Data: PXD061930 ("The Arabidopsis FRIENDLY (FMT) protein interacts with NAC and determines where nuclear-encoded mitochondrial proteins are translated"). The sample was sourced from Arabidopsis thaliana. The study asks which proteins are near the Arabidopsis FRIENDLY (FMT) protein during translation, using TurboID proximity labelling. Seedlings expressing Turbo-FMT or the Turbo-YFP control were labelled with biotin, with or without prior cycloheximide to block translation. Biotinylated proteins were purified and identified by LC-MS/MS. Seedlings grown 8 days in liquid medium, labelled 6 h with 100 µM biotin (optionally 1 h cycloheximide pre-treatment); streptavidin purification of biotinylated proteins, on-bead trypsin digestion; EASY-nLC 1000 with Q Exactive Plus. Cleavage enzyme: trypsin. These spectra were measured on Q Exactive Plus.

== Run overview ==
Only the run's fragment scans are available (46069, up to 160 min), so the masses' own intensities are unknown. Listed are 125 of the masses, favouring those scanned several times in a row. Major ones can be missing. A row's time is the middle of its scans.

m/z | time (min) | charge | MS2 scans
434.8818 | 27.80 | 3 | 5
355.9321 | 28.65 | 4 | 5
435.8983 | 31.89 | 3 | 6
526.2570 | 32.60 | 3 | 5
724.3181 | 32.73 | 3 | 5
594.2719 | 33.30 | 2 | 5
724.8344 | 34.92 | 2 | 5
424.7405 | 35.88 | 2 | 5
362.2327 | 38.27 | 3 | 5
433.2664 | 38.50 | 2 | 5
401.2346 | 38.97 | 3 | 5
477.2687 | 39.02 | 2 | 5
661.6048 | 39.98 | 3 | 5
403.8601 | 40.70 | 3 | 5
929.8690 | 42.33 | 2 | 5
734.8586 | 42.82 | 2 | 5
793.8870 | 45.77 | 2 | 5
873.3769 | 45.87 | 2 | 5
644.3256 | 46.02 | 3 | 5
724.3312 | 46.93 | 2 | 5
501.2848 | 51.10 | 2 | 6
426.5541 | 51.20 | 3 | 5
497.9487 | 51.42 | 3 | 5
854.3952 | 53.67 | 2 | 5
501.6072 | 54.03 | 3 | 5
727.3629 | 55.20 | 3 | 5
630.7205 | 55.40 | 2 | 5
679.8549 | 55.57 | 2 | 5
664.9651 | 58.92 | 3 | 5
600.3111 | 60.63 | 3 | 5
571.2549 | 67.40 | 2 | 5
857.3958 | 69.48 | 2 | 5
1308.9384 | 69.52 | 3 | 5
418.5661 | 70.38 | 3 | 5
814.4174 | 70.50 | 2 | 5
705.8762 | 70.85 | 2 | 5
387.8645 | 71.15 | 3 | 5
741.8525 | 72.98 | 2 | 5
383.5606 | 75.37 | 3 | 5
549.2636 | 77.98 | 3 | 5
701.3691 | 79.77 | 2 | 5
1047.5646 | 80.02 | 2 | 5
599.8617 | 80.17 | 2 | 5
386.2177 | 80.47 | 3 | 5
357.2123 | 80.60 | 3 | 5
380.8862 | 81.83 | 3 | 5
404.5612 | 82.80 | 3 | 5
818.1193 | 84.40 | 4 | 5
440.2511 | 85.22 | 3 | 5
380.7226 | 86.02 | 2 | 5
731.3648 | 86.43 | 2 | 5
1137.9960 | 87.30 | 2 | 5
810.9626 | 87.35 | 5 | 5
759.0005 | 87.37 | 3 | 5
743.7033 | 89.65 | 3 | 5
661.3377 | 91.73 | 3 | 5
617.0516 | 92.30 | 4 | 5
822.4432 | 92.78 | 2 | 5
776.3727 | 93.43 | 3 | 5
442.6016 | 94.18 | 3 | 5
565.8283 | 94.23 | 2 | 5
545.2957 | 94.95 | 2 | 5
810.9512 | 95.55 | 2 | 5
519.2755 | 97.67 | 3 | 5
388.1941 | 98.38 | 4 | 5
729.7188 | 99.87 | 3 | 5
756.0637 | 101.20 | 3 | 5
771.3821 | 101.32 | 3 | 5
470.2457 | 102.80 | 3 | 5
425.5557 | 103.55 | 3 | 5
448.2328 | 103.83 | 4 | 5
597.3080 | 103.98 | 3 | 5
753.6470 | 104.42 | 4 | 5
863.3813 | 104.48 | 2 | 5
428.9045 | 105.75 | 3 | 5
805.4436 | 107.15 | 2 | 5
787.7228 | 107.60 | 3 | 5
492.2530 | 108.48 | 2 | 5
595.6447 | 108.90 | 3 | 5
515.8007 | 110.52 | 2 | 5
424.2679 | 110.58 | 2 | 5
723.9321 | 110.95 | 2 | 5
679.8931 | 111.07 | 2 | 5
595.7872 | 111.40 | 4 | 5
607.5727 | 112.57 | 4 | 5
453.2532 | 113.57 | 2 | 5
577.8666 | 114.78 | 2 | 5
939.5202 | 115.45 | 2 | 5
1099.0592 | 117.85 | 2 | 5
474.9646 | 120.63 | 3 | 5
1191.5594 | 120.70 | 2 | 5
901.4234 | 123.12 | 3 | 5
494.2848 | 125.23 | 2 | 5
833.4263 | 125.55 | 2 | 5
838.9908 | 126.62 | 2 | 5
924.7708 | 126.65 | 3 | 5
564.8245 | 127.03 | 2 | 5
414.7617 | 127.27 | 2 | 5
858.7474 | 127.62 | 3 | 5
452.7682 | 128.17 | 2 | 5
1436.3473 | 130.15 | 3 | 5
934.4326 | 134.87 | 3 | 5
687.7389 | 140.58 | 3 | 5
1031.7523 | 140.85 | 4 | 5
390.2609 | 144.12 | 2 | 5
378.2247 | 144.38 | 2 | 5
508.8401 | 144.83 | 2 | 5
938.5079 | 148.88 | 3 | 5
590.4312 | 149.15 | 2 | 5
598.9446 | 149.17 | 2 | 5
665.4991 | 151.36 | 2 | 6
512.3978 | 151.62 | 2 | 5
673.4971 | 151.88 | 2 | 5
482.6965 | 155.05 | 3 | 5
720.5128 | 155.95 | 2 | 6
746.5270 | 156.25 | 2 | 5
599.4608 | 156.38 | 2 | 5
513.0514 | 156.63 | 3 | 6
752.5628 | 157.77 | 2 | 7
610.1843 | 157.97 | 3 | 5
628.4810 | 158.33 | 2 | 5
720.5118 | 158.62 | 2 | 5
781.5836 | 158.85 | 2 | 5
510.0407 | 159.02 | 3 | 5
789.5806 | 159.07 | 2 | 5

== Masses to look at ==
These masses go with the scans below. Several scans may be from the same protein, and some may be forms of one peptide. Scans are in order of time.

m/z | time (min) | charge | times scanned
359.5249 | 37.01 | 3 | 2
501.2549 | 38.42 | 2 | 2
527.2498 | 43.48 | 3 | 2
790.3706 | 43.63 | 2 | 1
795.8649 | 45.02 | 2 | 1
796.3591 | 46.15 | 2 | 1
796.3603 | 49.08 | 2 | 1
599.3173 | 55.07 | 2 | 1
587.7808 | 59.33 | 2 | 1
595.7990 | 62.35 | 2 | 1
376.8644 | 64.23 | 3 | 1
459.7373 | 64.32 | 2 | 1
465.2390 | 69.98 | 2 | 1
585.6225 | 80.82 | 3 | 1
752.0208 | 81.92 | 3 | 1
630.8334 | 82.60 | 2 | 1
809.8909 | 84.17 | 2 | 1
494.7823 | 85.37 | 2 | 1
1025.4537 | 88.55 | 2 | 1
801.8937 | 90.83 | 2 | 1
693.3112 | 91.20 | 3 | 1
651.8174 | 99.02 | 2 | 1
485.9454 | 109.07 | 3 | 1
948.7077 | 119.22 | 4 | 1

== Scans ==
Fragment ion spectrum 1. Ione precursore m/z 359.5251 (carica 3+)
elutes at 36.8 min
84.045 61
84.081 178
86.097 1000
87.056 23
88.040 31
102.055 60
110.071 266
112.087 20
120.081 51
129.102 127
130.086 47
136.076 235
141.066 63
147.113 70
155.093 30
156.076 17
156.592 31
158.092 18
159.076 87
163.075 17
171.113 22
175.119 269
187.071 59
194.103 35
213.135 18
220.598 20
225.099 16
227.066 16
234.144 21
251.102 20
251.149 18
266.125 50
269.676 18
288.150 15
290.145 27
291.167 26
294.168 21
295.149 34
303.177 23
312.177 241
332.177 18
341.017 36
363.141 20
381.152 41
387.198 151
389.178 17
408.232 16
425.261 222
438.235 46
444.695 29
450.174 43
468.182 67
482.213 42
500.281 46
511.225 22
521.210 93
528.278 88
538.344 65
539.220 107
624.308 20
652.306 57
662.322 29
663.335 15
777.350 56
What each peak is:
* 86.097 = Imm-L/I
* 175.119 = y1
* 110.071 = Imm-H
* 312.177 = y2
* 425.261 = y3
* 539.220 = b5
* 521.210 = b5-H2O
* 159.076 = internal SA
* 468.182 = b4
* 538.344 = y4
* 141.066 = internal SA-H2O
* 84.045 = Imm-Q-NH3
* 652.306 = b6
* 266.125 = b2
* 450.174 = b4-H2O
* 381.152 = b3
* 295.149 = y2-NH3
* 88.040 = Imm-D
* 156.592 = y2²⁺
* 511.225 = a5
* 294.168 = y2-H2O
* 624.308 = a6
* 363.141 = b3-H2O
* 112.087 = Imm-R-NH3
* 158.092 = y1-NH3
* 269.676 = y4²⁺
* 251.149 = internal IH
* 213.135 = y3²⁺
* 408.232 = y3-NH3
First choice: HQDSALIHR [secure]
Further peaks fit a co-eluting peptide: LGEDSHFGSK, charge 3, m/z 359.51; its peaks: y1 147.113, b2 171.113, y2 234.144, y3 291.167, y4 438.235, y6 662.322, y7 777.350

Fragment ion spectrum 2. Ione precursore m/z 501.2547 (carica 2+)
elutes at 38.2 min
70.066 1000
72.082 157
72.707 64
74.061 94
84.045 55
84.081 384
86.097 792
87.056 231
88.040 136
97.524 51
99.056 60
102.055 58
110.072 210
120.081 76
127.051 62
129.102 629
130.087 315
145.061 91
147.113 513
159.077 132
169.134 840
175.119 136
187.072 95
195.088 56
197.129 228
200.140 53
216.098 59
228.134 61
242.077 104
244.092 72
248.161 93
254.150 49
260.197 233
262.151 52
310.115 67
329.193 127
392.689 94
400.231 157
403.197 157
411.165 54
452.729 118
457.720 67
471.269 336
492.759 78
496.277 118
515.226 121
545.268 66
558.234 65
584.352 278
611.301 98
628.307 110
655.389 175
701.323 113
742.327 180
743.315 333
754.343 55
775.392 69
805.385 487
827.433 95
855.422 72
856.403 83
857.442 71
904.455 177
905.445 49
What each peak is:
* 70.066 = Imm-P
* 86.097 = Imm-L/I
* 471.269 = y5
* 584.352 = y6
* 655.389 = y7
* 400.231 = y4
* 175.119 = y1
* 88.040 = Imm-D
* 329.193 = y3
* 242.077 = b3-H2O
* 145.061 = b2
* 857.442 = y9
* 127.051 = b2-H2O
First choice: GSDSALAAGPR [secure]

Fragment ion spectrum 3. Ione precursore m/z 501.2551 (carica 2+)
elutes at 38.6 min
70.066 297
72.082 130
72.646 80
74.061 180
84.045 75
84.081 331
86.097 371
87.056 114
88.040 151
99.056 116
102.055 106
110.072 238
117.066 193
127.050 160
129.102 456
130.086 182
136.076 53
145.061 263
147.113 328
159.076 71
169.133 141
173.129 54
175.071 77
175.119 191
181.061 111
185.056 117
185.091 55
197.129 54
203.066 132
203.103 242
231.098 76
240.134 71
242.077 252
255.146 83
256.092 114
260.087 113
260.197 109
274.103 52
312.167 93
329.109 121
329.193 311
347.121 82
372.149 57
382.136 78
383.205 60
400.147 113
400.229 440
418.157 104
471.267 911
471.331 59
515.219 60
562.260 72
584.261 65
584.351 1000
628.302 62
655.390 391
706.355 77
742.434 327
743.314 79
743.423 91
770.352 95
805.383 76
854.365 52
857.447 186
The same precursor as scan 2 and at about the same time. Shared peaks include scan 2's b2, y1, y3, y4, y5, y6, y7 and y9.
What each peak is:
* 584.351 = y6
* 471.267 = y5
* 400.229 = y4
* 655.390 = y7
* 86.097 = Imm-L/I
* 329.193 = y3
* 70.066 = Imm-P
* 145.061 = b2
* 242.077 = b3-H2O
* 117.066 = a2
* 175.119 = y1
* 857.447 = y9
* 127.050 = b2-H2O
* 88.040 = Imm-D
* 203.066 = internal SD
* 329.109 = b4-H2O
* 185.056 = internal SD-H2O
* 256.092 = internal DSA-H2O
* 260.087 = b3
* 400.147 = b5-H2O
* 418.157 = b5
* 312.167 = y3-NH3
* 255.146 = y2-NH3
* 347.121 = b4
* 175.071 = internal SD-CO
* 159.076 = internal SA
* 383.205 = y4-NH3
* 274.103 = internal DSA
First choice: GSDSALAAGPR [secure]

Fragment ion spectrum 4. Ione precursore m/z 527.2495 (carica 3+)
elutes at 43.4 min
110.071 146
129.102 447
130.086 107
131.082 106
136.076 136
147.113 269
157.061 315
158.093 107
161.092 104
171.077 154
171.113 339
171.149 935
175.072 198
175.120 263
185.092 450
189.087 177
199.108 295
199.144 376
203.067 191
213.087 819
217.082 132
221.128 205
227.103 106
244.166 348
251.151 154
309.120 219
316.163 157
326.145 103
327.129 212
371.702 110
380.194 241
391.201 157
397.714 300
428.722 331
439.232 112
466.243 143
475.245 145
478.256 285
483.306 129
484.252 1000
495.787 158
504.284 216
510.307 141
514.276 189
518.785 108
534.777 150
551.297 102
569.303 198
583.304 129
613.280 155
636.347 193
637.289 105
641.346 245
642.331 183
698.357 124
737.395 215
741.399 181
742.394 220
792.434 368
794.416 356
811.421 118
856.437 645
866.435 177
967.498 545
What each peak is:
* 484.252 = y8²⁺
* 967.498 = y8
* 175.120 = y1
* 175.072 = a2
* 203.067 = b2
* 514.276 = y4
* 642.331 = y5
* 741.399 = y6
* 534.777 = y9²⁺
* 110.071 = Imm-H
* 475.245 = y8-H2O²⁺
* 466.243 = internal VQTH
* 583.304 = y10²⁺
* 158.093 = y1-NH3
First choice: SDPDPTPEVQTHTR [secure]

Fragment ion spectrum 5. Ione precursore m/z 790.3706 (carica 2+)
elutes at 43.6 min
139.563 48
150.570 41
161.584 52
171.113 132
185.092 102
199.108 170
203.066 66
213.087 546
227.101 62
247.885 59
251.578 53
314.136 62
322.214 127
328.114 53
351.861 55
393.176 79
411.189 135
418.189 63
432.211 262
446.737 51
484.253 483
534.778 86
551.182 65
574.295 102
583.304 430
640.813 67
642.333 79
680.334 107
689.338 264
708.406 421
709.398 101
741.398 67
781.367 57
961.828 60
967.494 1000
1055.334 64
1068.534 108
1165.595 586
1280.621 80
The same neutral mass as scan 4, at another charge and at about the same time. Shared peaks include that scan's b2, y5, y6, y8, y8²⁺, y9²⁺ and y10²⁺.
What each peak is:
* 967.494 = y8
* 1165.595 = y10
* 213.087 = internal DP
* 484.253 = y8²⁺
* 583.304 = y10²⁺
* 689.338 = y12²⁺
* 199.108 = internal PT
* 411.189 = internal PDPT
* 171.113 = internal PT-CO
* 1068.534 = y9
* 680.334 = y12-H2O²⁺
* 185.092 = internal DP-CO
* 574.295 = y10-H2O²⁺
* 534.778 = y9²⁺
* 1280.621 = y11
* 642.333 = y5
* 741.398 = y6
* 640.813 = y11²⁺
* 203.066 = b2
* 227.101 = internal PE
* 314.136 = internal DPT
* 781.367 = p-H2O²⁺
* 328.114 = internal DPD
First choice: SDPDPTPEVQTHTR [secure]

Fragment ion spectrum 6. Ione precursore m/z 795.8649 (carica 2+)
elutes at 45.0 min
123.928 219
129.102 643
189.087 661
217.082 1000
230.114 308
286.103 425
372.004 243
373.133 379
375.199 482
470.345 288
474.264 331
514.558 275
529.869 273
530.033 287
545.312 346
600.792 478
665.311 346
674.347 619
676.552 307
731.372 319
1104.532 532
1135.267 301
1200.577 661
What each peak is:
* 217.082 = b2
* 1200.577 = y11
* 189.087 = a2
* 129.102 = y1-H2O
* 674.347 = y6
* 375.199 = y3
* 600.792 = y11²⁺
* 286.103 = b3-H2O
* 373.133 = b4-H2O
* 545.312 = y5
* 474.264 = y4
First choice: SESSPSENVEAVNNK [probable]

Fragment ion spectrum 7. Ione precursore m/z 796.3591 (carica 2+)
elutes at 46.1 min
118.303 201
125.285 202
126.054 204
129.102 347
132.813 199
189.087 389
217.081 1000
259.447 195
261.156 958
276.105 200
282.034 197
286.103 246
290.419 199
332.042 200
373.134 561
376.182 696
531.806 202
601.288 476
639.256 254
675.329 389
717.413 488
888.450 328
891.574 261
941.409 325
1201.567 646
Against scan 6, this peptide measures about 0.99 Da heavier. Recurring here: that scan's b2. Moved by the same mass, divided by the ion's charge: scan 6's y3 to 376.182, y6 to 675.329, y11 to 1201.567, y11²⁺ to 601.288.
What each peak is:
* 217.081 = b2
* 261.156 = y2
* 376.182 = y3
* 1201.567 = y11
* 373.134 = b4-H2O
* 601.288 = y11²⁺
* 675.329 = y6
* 189.087 = a2
* 129.102 = y1-H2O
* 888.450 = y8
* 286.103 = b3-H2O
First choice: SESSPSENVEAVN(deam)NK [probable]

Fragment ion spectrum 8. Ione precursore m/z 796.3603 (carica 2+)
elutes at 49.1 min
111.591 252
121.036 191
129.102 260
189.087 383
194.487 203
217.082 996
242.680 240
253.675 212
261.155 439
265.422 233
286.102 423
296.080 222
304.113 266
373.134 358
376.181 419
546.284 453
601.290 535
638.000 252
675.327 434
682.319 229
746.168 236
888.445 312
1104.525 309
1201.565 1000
The same precursor as scan 7, but 3 min later. Recurring here: scan 7's b2, y2, y3, y6, y8, y11 and y11²⁺.
What each peak is:
* 1201.565 = y11
* 217.082 = b2
* 601.290 = y11²⁺
* 546.284 = y5
* 261.155 = y2
* 675.327 = y6
* 286.102 = b3-H2O
* 376.181 = y3
* 189.087 = a2
* 373.134 = b4-H2O
* 888.445 = y8
* 1104.525 = y10
* 304.113 = b3
* 129.102 = y1-H2O
First choice: SESSPSENVEAVN(deam)NK [probable]

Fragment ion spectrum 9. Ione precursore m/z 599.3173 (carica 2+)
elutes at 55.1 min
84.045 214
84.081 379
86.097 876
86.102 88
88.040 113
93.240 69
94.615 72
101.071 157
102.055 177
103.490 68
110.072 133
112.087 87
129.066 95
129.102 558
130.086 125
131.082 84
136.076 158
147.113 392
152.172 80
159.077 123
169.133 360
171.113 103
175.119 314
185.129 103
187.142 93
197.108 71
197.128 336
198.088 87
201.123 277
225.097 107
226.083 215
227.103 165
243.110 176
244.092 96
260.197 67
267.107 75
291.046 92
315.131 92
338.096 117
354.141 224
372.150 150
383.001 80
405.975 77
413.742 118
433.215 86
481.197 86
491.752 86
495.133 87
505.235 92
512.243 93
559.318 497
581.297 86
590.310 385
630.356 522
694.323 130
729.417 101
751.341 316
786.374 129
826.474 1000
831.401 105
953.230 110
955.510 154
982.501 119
What each peak is:
* 826.474 = y8
* 86.097 = Imm-L/I
* 630.356 = y6
* 559.318 = y5
* 590.310 = p-H2O²⁺
* 169.133 = internal PV-CO
* 197.128 = internal PV
* 175.119 = y1
* 201.123 = internal SL
* 354.141 = b3-H2O
* 226.083 = b2-NH3
* 84.045 = Imm-E-H2O
* 102.055 = Imm-E
* 243.110 = b2
* 227.103 = internal EP
* 101.071 = a1
* 955.510 = y9
* 372.150 = b3
* 413.742 = y8²⁺
* 225.097 = b2-H2O
* 171.113 = internal VA
* 729.417 = y7
* 244.092 = internal NE
* 112.087 = Imm-R-NH3
First choice: QNEPVAPSSLR [secure]

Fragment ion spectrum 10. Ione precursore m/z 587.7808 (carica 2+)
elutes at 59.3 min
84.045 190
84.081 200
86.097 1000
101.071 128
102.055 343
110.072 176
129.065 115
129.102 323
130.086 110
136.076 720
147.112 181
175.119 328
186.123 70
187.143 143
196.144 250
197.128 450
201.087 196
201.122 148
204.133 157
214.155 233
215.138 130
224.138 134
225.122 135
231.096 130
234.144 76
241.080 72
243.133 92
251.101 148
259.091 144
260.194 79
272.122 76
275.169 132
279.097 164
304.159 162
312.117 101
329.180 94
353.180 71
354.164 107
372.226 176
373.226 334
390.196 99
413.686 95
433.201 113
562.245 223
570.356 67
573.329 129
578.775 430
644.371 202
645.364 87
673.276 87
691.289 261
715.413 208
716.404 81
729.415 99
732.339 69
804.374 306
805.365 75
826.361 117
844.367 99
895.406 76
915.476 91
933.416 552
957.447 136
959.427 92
What each peak is:
* 86.097 = Imm-L/I
* 933.416 = y7
* 578.775 = p-H2O²⁺
* 102.055 = Imm-E
* 175.119 = y1
* 804.374 = y6
* 691.289 = y5
* 214.155 = a2
* 562.245 = y4
* 84.045 = Imm-E-H2O
* 304.159 = y2
* 225.122 = b2-NH3
* 224.138 = b2-H2O
* 101.071 = a1
* 433.201 = y3
* 354.164 = b3-NH3
* 673.276 = y5-H2O
* 353.180 = b3-H2O
First choice: QIELEEEER [secure]

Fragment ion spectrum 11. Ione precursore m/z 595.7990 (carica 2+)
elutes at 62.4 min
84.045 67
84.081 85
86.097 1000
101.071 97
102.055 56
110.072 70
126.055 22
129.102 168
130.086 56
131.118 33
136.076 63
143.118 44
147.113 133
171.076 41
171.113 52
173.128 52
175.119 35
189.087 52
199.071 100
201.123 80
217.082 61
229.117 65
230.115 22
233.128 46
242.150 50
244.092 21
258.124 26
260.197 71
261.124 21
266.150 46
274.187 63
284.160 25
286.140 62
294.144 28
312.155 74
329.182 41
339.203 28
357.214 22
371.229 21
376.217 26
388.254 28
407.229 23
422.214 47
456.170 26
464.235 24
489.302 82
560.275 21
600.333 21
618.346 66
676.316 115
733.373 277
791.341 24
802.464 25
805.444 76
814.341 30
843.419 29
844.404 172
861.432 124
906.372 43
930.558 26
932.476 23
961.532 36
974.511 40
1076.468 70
What each peak is:
* 86.097 = Imm-L/I
* 733.373 = y6
* 844.404 = y7-NH3
* 129.102 = y1-H2O
* 147.113 = y1
* 861.432 = y7
* 199.071 = b2-H2O
* 101.071 = Imm-Q
* 84.081 = Imm-K-NH3
* 489.302 = y4
* 201.123 = internal SL
* 312.155 = b3-H2O
* 260.197 = y2
* 84.045 = Imm-E-H2O
* 618.346 = y5
* 217.082 = b2
* 102.055 = a1
* 130.086 = y1-NH3
* 189.087 = a2
* 173.128 = internal SL-CO
* 242.150 = internal LQ
* 422.214 = y7-H2O²⁺
* 329.182 = internal SLQ
* 974.511 = y8
* 843.419 = y7-H2O
* 388.254 = y3
* 230.115 = internal TQ
* 371.229 = y3-NH3
* 244.092 = internal QD
* 600.333 = y5-H2O
First choice: ESLQDETQLK [secure]

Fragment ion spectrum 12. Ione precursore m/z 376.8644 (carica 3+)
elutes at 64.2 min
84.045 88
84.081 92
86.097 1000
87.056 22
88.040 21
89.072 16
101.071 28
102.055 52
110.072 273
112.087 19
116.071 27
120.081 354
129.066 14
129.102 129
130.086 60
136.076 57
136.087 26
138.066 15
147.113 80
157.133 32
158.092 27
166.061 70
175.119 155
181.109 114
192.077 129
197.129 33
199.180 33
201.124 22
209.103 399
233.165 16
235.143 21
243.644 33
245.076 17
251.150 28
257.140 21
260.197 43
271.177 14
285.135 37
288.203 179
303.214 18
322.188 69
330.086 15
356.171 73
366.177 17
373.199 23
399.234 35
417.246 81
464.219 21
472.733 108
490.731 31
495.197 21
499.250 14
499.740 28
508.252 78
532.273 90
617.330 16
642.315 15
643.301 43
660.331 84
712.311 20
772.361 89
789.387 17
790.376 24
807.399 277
What each peak is:
* 86.097 = Imm-L/I
* 209.103 = internal AH
* 120.081 = Imm-F
* 807.399 = y6
* 110.072 = Imm-H
* 288.203 = y2
* 175.119 = y1
* 181.109 = internal AH-CO
* 472.733 = y7²⁺
* 532.273 = y4
* 84.045 = Imm-E-H2O
* 660.331 = y5
* 417.246 = y3
* 508.252 = y8²⁺
* 356.171 = internal AHF
* 322.188 = b3
* 102.055 = Imm-E
* 643.301 = y5-NH3
* 285.135 = internal HF
* 399.234 = y3-H2O
* 157.133 = a2
* 101.071 = Imm-Q
* 499.740 = y8-NH3²⁺
* 158.092 = y1-NH3
* 790.376 = y6-NH3
* 464.219 = y7-NH3²⁺
* 257.140 = internal HF-CO
* 88.040 = Imm-D
* 112.087 = Imm-R-NH3
* 245.076 = internal DE
* 789.387 = y6-H2O
* 642.315 = y5-H2O
* 271.177 = y2-NH3
* 499.250 = y8-H2O²⁺
First choice: IAHFQDELR [secure]

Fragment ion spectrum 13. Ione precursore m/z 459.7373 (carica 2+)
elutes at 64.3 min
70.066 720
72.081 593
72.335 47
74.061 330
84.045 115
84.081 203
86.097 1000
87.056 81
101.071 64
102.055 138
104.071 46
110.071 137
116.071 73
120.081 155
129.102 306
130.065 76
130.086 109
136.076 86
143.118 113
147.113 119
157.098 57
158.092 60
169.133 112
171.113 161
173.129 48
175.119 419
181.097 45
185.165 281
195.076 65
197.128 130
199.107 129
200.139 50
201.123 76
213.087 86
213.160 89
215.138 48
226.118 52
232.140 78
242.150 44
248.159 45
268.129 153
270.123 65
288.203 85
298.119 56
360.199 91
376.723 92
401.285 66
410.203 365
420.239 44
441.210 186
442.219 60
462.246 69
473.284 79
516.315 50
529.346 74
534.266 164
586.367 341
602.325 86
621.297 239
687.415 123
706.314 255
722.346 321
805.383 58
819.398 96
What each peak is:
* 70.066 = Imm-P
* 72.081 = Imm-V
* 175.119 = y1
* 410.203 = y7²⁺
* 74.061 = Imm-T
* 722.346 = y6
* 621.297 = y5
* 534.266 = y4
* 120.081 = Imm-F
* 197.128 = b2
* 169.133 = a2
* 819.398 = y7
* 158.092 = y1-NH3
First choice: VPTSPFDR [probable]

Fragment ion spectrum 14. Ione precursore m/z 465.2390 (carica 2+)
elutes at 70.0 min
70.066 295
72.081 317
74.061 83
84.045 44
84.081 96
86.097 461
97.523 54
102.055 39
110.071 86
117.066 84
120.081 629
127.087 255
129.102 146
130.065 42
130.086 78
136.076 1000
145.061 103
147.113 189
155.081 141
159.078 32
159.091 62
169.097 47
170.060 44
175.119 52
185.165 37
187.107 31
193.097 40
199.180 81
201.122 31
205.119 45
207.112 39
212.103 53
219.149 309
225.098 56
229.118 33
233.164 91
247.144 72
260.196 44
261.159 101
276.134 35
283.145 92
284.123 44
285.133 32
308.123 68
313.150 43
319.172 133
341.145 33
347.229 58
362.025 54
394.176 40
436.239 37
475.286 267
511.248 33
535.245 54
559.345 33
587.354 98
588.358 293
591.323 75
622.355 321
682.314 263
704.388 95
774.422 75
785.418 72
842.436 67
What each peak is:
* 136.076 = Imm-Y
* 120.081 = Imm-F
* 86.097 = Imm-L/I
* 622.355 = y6
* 475.286 = y5
* 147.113 = y1
* 129.102 = y1-H2O
* 145.061 = b2
* 84.081 = Imm-K-NH3
* 117.066 = a2
* 130.086 = y1-NH3
* 785.418 = y7
* 308.123 = b3
* 842.436 = y8
* 347.229 = y3
* 260.196 = y2
* 276.134 = internal FGA
* 159.078 = internal AS
* 201.122 = y4-NH3²⁺
First choice: SGYFGASIK [secure]

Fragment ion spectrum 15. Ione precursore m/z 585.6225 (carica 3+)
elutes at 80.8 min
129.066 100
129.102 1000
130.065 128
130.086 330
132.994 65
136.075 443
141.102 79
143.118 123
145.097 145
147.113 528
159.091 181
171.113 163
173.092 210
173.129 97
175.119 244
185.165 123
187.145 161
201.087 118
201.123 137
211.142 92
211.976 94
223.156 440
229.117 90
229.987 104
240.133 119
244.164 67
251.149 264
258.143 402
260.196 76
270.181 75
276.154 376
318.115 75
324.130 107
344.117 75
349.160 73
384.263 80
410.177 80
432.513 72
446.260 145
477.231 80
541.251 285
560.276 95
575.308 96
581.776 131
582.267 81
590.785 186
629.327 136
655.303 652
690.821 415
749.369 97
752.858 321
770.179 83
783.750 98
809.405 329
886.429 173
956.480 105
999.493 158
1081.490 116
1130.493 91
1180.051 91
What each peak is:
* 129.102 = y1-H2O
* 655.303 = b11²⁺
* 147.113 = y1
* 223.156 = a2
* 690.821 = b12²⁺
* 258.143 = y2-H2O
* 276.154 = y2
* 130.086 = y1-NH3
* 809.405 = y14²⁺
* 752.858 = y13²⁺
* 541.251 = b9²⁺
* 251.149 = b2
* 173.092 = internal EA-CO
* 590.785 = b10²⁺
* 171.113 = internal IG
* 446.260 = y4
* 201.123 = internal TV
* 581.776 = y10²⁺
* 143.118 = internal IG-CO
* 201.087 = internal EA
* 1081.490 = b9
* 173.129 = internal TV-CO
* 575.308 = y5
* 229.117 = internal VE
* 582.267 = b10-NH3²⁺
First choice: HIGREEEETVEAVEK [secure]

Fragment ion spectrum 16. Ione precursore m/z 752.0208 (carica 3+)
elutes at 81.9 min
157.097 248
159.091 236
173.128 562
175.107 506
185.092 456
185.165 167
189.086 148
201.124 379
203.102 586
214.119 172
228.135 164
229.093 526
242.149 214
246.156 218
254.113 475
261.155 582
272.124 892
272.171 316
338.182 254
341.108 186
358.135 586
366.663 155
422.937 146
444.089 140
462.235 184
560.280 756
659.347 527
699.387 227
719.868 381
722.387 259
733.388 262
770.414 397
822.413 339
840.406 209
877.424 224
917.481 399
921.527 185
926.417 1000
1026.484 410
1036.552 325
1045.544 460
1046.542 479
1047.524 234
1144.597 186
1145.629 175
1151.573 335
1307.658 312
What each peak is:
* 926.417 = y18²⁺
* 272.124 = b3-H2O
* 203.102 = b2
* 261.155 = y2
* 175.107 = a2
* 185.092 = b2-H2O
* 1026.484 = y20²⁺
* 1151.573 = y10
* 1036.552 = y9
* 1307.658 = y12
* 722.387 = y6
* 840.406 = y16²⁺
* 921.527 = y8
* 462.235 = internal SNFI
First choice: TTSIGDGGEEGVDDKASNFINK [probable]

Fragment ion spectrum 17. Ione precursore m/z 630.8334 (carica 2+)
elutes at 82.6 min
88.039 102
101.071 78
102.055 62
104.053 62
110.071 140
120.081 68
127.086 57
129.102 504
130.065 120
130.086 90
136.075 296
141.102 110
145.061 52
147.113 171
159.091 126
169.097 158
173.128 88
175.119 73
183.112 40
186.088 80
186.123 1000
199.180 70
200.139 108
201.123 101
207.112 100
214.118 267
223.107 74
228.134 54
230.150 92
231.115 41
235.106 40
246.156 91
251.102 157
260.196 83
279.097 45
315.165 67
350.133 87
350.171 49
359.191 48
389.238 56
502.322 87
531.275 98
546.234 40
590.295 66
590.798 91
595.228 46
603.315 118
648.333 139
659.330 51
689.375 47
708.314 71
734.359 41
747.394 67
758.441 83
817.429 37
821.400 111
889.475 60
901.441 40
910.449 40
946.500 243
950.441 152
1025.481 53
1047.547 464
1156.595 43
What each peak is:
* 186.123 = a2
* 129.102 = y1-H2O
* 1047.547 = y9
* 214.118 = b2
* 946.500 = y8
* 147.113 = y1
* 130.086 = y1-NH3
* 502.322 = y4
* 260.196 = y2
* 758.441 = y6
* 101.071 = Imm-Q
* 315.165 = b3
* 102.055 = Imm-E
* 104.053 = Imm-M
* 889.475 = y7
* 389.238 = y3
First choice: NVTGMQQLELK [secure]

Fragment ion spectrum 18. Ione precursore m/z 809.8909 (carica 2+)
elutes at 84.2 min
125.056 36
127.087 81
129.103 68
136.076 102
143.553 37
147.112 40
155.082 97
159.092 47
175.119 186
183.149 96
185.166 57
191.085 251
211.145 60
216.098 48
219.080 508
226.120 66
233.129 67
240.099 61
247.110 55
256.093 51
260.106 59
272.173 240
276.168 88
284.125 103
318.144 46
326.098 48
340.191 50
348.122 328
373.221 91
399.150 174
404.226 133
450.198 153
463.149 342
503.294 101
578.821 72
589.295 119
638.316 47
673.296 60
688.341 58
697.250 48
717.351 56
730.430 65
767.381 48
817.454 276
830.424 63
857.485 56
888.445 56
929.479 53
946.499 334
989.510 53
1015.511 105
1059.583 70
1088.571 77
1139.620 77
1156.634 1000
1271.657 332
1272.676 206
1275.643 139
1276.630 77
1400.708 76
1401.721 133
What each peak is:
* 1156.634 = y10
* 219.080 = b2
* 463.149 = b4
* 946.499 = y8
* 1271.657 = y11
* 348.122 = b3
* 817.454 = y7
* 191.085 = a2
* 175.119 = y1
* 399.150 = b4-CH4SO
* 404.226 = y3
* 284.125 = b3-CH4SO
* 503.294 = y4
* 155.082 = b2-CH4SO
* 183.149 = internal PI-CO
* 276.168 = y2
* 1139.620 = y10-NH3
* 1400.708 = y12
* 578.821 = y10²⁺
* 1059.583 = y9
* 730.430 = y6
* 211.145 = internal PI
* 673.296 = b6
* 929.479 = y8-NH3
First choice: M(ox)AEDPIESNLVQTR [secure]

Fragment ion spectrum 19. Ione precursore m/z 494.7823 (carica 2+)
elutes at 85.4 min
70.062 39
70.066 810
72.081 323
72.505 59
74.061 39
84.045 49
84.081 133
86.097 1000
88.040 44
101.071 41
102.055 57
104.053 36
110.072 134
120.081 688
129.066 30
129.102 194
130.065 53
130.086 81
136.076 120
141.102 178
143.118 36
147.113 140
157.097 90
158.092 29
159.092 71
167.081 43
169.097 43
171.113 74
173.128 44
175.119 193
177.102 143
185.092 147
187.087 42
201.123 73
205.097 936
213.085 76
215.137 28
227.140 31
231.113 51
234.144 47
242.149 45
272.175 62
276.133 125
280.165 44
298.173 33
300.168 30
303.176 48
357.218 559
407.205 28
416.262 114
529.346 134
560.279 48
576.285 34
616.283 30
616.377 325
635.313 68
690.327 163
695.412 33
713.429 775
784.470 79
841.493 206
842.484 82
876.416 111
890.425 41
What each peak is:
* 86.097 = Imm-L/I
* 205.097 = b2
* 70.066 = Imm-P
* 713.429 = y6
* 120.081 = Imm-F
* 357.218 = y6²⁺
* 616.377 = y5
* 841.493 = y8
* 175.119 = y1
* 141.102 = internal AP-CO
* 185.092 = internal PS
* 177.102 = a2
* 529.346 = y4
* 276.133 = b3
* 416.262 = y3
* 157.097 = internal PS-CO
* 784.470 = y7
* 201.123 = internal SL
* 84.045 = Imm-Q-NH3
* 303.176 = y2
* 242.149 = internal LQ
* 173.128 = internal SL-CO
* 280.165 = internal PSL-H2O
* 167.081 = internal PS-H2O
* 169.097 = internal AP
* 187.087 = b2-H2O
* 101.071 = Imm-Q
* 298.173 = internal PSL
* 695.412 = y6-H2O
* 129.066 = internal GA
* 158.092 = y1-NH3
First choice: FGAPSLLQR [secure]

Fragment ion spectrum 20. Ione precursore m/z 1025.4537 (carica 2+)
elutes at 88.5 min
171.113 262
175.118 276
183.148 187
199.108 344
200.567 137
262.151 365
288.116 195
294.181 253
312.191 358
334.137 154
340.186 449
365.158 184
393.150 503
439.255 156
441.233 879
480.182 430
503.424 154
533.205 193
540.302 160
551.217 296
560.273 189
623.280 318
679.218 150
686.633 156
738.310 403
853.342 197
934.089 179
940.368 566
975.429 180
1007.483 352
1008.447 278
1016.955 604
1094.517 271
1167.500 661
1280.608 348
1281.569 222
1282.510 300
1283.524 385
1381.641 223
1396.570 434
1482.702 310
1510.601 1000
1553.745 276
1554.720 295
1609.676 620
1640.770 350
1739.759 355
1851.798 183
What each peak is:
* 1510.601 = y14
* 441.233 = b4
* 1167.500 = y11
* 1609.676 = y15
* 1016.955 = p-NH3²⁺
* 940.368 = y8
* 340.186 = internal PLE
* 1396.570 = y13
* 738.310 = y6
* 1283.524 = y12 13C
* 262.151 = y2
* 312.191 = b3
* 199.108 = b2
* 623.280 = y5
* 1282.510 = y12
* 175.118 = y1
* 171.113 = a2
* 294.181 = b3-H2O
* 853.342 = y7
* 1851.798 = y17
* 540.302 = b5
* 439.255 = internal PLEV
First choice: TPLEVNNDGGLSDDTMESR [secure]

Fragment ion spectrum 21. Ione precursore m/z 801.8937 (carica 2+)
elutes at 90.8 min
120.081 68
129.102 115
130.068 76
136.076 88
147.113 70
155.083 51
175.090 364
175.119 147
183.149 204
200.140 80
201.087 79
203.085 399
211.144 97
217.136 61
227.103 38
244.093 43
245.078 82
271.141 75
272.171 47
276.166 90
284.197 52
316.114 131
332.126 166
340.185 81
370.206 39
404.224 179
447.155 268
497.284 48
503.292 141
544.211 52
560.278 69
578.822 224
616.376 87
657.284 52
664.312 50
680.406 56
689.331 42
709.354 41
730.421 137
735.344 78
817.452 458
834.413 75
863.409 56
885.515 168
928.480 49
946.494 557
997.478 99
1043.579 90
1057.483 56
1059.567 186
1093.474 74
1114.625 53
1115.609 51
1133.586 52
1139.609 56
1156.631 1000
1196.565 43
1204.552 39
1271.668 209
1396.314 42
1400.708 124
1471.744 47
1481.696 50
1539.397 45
Against scan 18, the neutral mass is about 15.99 Da lighter. Recurring here: that scan's y6, y7, y8, y9, y10, y10²⁺, y11 and y12. Moved by the same mass: that scan's b2 to 203.085, b3 to 332.126, b4 to 447.155.
What each peak is:
* 1156.631 = y10
* 946.494 = y8
* 817.452 = y7
* 203.085 = b2
* 175.090 = a2
* 447.155 = b4
* 578.822 = y10²⁺
* 1271.668 = y11
* 183.149 = internal PI-CO
* 1059.567 = y9
* 404.224 = y3
* 332.126 = b3
* 175.119 = y1
* 503.292 = y4
* 730.421 = y6
* 316.114 = internal AED
* 1400.708 = y12
* 211.144 = internal PI
* 276.166 = y2
* 616.376 = y5
* 245.078 = internal ED
* 340.185 = internal PIE
* 201.087 = internal AE
* 1139.609 = y10-NH3
* 544.211 = b5
* 657.284 = b6
* 928.480 = y8-H2O
* 1471.744 = y13
First choice: MAEDPIESNLVQTR [secure]

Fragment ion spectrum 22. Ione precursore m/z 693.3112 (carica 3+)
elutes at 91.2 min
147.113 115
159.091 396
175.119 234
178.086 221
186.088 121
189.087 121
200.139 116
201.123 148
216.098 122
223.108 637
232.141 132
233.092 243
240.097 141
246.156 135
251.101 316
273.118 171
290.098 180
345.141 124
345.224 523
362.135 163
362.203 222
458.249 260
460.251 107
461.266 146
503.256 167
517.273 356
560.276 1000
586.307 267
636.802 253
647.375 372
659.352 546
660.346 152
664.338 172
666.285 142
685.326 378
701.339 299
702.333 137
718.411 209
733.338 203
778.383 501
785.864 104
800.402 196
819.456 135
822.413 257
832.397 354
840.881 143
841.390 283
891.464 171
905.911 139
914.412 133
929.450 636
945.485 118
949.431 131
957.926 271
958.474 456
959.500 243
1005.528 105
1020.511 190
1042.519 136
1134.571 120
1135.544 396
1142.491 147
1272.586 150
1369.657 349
What each peak is:
* 223.108 = a2
* 345.224 = y3
* 778.383 = y7
* 1135.544 = y10
* 685.326 = y12²⁺
* 517.273 = y5
* 1369.657 = y12
* 251.101 = b2
* 841.390 = y15-NH3²⁺
* 957.926 = y17²⁺
* 636.802 = y11²⁺
* 233.092 = b2-H2O
* 175.119 = y1
* 733.338 = y13-H2O²⁺
* 1020.511 = y9
* 664.338 = y6
* 891.464 = y8
* 362.135 = b3-H2O
* 1272.586 = y11
* 840.881 = y15-H2O²⁺
* 905.911 = y16-NH3²⁺
* 914.412 = y16²⁺
* 232.141 = y2
* 949.431 = y17-NH3²⁺
* 345.141 = internal SEQ
* 216.098 = internal QS
* 460.251 = y4
* 785.864 = y14²⁺
First choice: YSEQSNPHDEINFGDLGR [secure]
Further peaks fit a co-eluting peptide: AGTNIEVDGAPWR, charge 2, m/z 693.34; its peaks: y3 458.249, y5 586.307, y6 701.339, y7 800.402, y8 929.450

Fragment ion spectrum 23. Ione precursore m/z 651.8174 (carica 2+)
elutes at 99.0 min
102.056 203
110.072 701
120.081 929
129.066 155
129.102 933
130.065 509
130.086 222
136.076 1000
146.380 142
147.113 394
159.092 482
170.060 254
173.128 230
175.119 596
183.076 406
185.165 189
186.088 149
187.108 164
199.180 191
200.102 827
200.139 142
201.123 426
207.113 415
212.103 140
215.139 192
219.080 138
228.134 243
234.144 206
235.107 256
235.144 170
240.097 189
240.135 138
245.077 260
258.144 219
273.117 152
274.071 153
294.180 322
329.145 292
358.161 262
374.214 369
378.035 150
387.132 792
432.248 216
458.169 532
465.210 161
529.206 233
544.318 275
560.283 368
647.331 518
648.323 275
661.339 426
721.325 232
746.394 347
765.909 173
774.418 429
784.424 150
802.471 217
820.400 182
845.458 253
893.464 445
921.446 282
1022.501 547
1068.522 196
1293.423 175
What each peak is:
* 387.132 = b3
* 175.119 = y1
* 458.169 = b4
* 159.092 = Imm-W
* 774.418 = y6
* 661.339 = y5
* 374.214 = y3
* 845.458 = y7
* 529.206 = b5
* 240.097 = b2
* 465.210 = b5-CH4SO
* 212.103 = a2
First choice: (pyro)-QQM(ox)AALTWAQR [secure]

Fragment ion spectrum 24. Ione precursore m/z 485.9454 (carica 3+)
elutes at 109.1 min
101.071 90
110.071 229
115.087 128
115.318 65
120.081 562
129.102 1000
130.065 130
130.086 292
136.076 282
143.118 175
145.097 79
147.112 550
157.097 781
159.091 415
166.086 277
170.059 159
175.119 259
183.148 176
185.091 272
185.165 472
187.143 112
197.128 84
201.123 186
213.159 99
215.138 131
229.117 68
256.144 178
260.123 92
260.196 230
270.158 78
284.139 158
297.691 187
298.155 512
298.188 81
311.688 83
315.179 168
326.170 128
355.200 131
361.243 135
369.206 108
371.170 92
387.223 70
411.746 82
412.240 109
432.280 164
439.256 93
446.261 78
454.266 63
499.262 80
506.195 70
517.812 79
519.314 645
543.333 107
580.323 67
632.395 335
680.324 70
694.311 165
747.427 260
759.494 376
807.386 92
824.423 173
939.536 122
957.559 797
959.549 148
What each peak is:
* 129.102 = y1-H2O
* 957.559 = y9
* 157.097 = a2
* 519.314 = y5
* 147.112 = y1
* 159.091 = Imm-W
* 632.395 = y6
* 130.086 = y1-NH3
* 185.091 = b2
* 747.427 = y7
* 260.196 = y2
* 201.123 = internal LS
* 256.144 = internal PW-CO
* 824.423 = b7
* 315.179 = internal WK
* 432.280 = y4
* 284.139 = internal PW
* 361.243 = y3
* 355.200 = b6²⁺
* 215.138 = internal TL
* 326.170 = internal PLD
* 187.143 = internal TL-CO
* 543.333 = y10²⁺
* 439.256 = internal PLDL
* 260.123 = internal SAT
* 371.170 = b3
* 197.128 = internal TL-H2O
* 499.262 = b4
* 229.117 = internal LD
* 454.266 = internal KPLD
First choice: SPWKPLDLSATLK [secure]

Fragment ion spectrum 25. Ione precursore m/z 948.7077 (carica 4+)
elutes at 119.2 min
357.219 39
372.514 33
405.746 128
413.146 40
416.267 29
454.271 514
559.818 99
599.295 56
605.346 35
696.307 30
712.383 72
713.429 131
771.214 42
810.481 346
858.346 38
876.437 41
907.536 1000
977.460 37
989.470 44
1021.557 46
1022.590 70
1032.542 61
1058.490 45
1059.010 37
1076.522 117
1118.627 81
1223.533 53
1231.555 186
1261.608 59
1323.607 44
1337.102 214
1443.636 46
What each peak is:
* 907.536 = y8
* 454.271 = y8²⁺
* 810.481 = y7
* 1337.102 = b24²⁺
* 1231.555 = b22²⁺
* 713.429 = y6
* 405.746 = y7²⁺
* 1076.522 = b9
* 559.818 = y10²⁺
* 1118.627 = y10
* 712.383 = b6
* 599.295 = b5
* 1058.490 = b18²⁺
* 989.470 = b8
* 357.219 = y6²⁺
* 416.267 = y3
First choice: SINFHLYNSPSPESEIHYSGSDPNPNPPPSLLQR isolated at M+1 [probable]

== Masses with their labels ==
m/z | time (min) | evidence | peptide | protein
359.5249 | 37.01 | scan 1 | HQDSALIHR | Ubiquitin carboxyl-terminal hydrolase-related protein (F4JCR3)
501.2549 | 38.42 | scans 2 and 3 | GSDSALAAGPR | Ubiquitin carboxyl-terminal hydrolase-related protein (F4JCR3)
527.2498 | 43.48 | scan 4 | SDPDPTPEVQTHTR | cDNA-5-encoded protein (Q38810)
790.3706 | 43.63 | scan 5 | SDPDPTPEVQTHTR | cDNA-5-encoded protein (Q38810)
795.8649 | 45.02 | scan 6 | SESSPSENVEAVNNK | Ubiquitin carboxyl-terminal hydrolase-related protein (F4JCR3)
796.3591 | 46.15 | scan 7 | SESSPSENVEAVN(deam)NK | Ubiquitin carboxyl-terminal hydrolase-related protein (F4JCR3)
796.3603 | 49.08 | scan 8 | SESSPSENVEAVN(deam)NK | Ubiquitin carboxyl-terminal hydrolase-related protein (F4JCR3)
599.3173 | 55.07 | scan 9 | QNEPVAPSSLR | Ubiquitin carboxyl-terminal hydrolase-related protein (F4JCR3)
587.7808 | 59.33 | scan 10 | QIELEEEER | Ubiquitin carboxyl-terminal hydrolase-related protein (F4JCR3)
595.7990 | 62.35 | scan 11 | ESLQDETQLK | Ubiquitin carboxyl-terminal hydrolase-related protein (F4JCR3)
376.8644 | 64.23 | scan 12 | IAHFQDELR | Ubiquitin carboxyl-terminal hydrolase-related protein (F4JCR3)
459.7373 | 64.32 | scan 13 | VPTSPFDR | XTH31
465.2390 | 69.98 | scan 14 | SGYFGASIK | XTH31
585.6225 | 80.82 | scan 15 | HIGREEEETVEAVEK | cDNA-5-encoded protein (Q38810)
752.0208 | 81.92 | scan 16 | TTSIGDGGEEGVDDKASNFINK | cDNA-5-encoded protein (Q38810)
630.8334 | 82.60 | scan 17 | NVTGMQQLELK | Ubiquitin carboxyl-terminal hydrolase-related protein (F4JCR3)
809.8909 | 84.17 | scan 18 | M(ox)AEDPIESNLVQTR | a variant or close relative of Ubiquitin carboxyl-terminal hydrolase-related protein (F4JCR3)
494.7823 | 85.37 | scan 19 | FGAPSLLQR | cDNA-5-encoded protein (Q38810)
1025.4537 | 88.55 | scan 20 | TPLEVNNDGGLSDDTMESR | Ubiquitin carboxyl-terminal hydrolase-related protein (F4JCR3)
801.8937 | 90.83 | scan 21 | MAEDPIESNLVQTR | a variant or close relative of Ubiquitin carboxyl-terminal hydrolase-related protein (F4JCR3)
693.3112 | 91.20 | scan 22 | YSEQSNPHDEINFGDLGR | Ubiquitin carboxyl-terminal hydrolase-related protein (F4JCR3)
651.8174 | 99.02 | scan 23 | (pyro)-QQM(ox)AALTWAQR | XTH31
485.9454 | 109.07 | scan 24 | SPWKPLDLSATLK | Ubiquitin carboxyl-terminal hydrolase-related protein (F4JCR3)
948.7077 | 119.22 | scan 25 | SINFHLYNSPSPESEIHYSGSDPNPNPPPSLLQR isolated at M+1 | cDNA-5-encoded protein (Q38810)

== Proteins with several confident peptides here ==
- Scans 1, 2, 3, 6, 7, 8, 9, 10, 11, 12, 17, 18, 20, 21, 22 and 24: 12 peptides of Ubiquitin carboxyl-terminal hydrolase-related protein (At3g47910, F4JCR3) or of its close relatives.
- Scans 4, 5, 15, 16, 19 and 25: 5 peptides of cDNA-5-encoded protein (Q38810). These scans cover residues 74-107, 159-167, 179-192, 220-234 and 245-266 of its 289 residues.
- Scans 13, 14 and 23: 3 peptides of Xyloglucan endotransglucosylase/hydrolase protein 31 (XTH31, P93046). These scans cover residues 34-41, 79-87 and 262-272 of its 293 residues.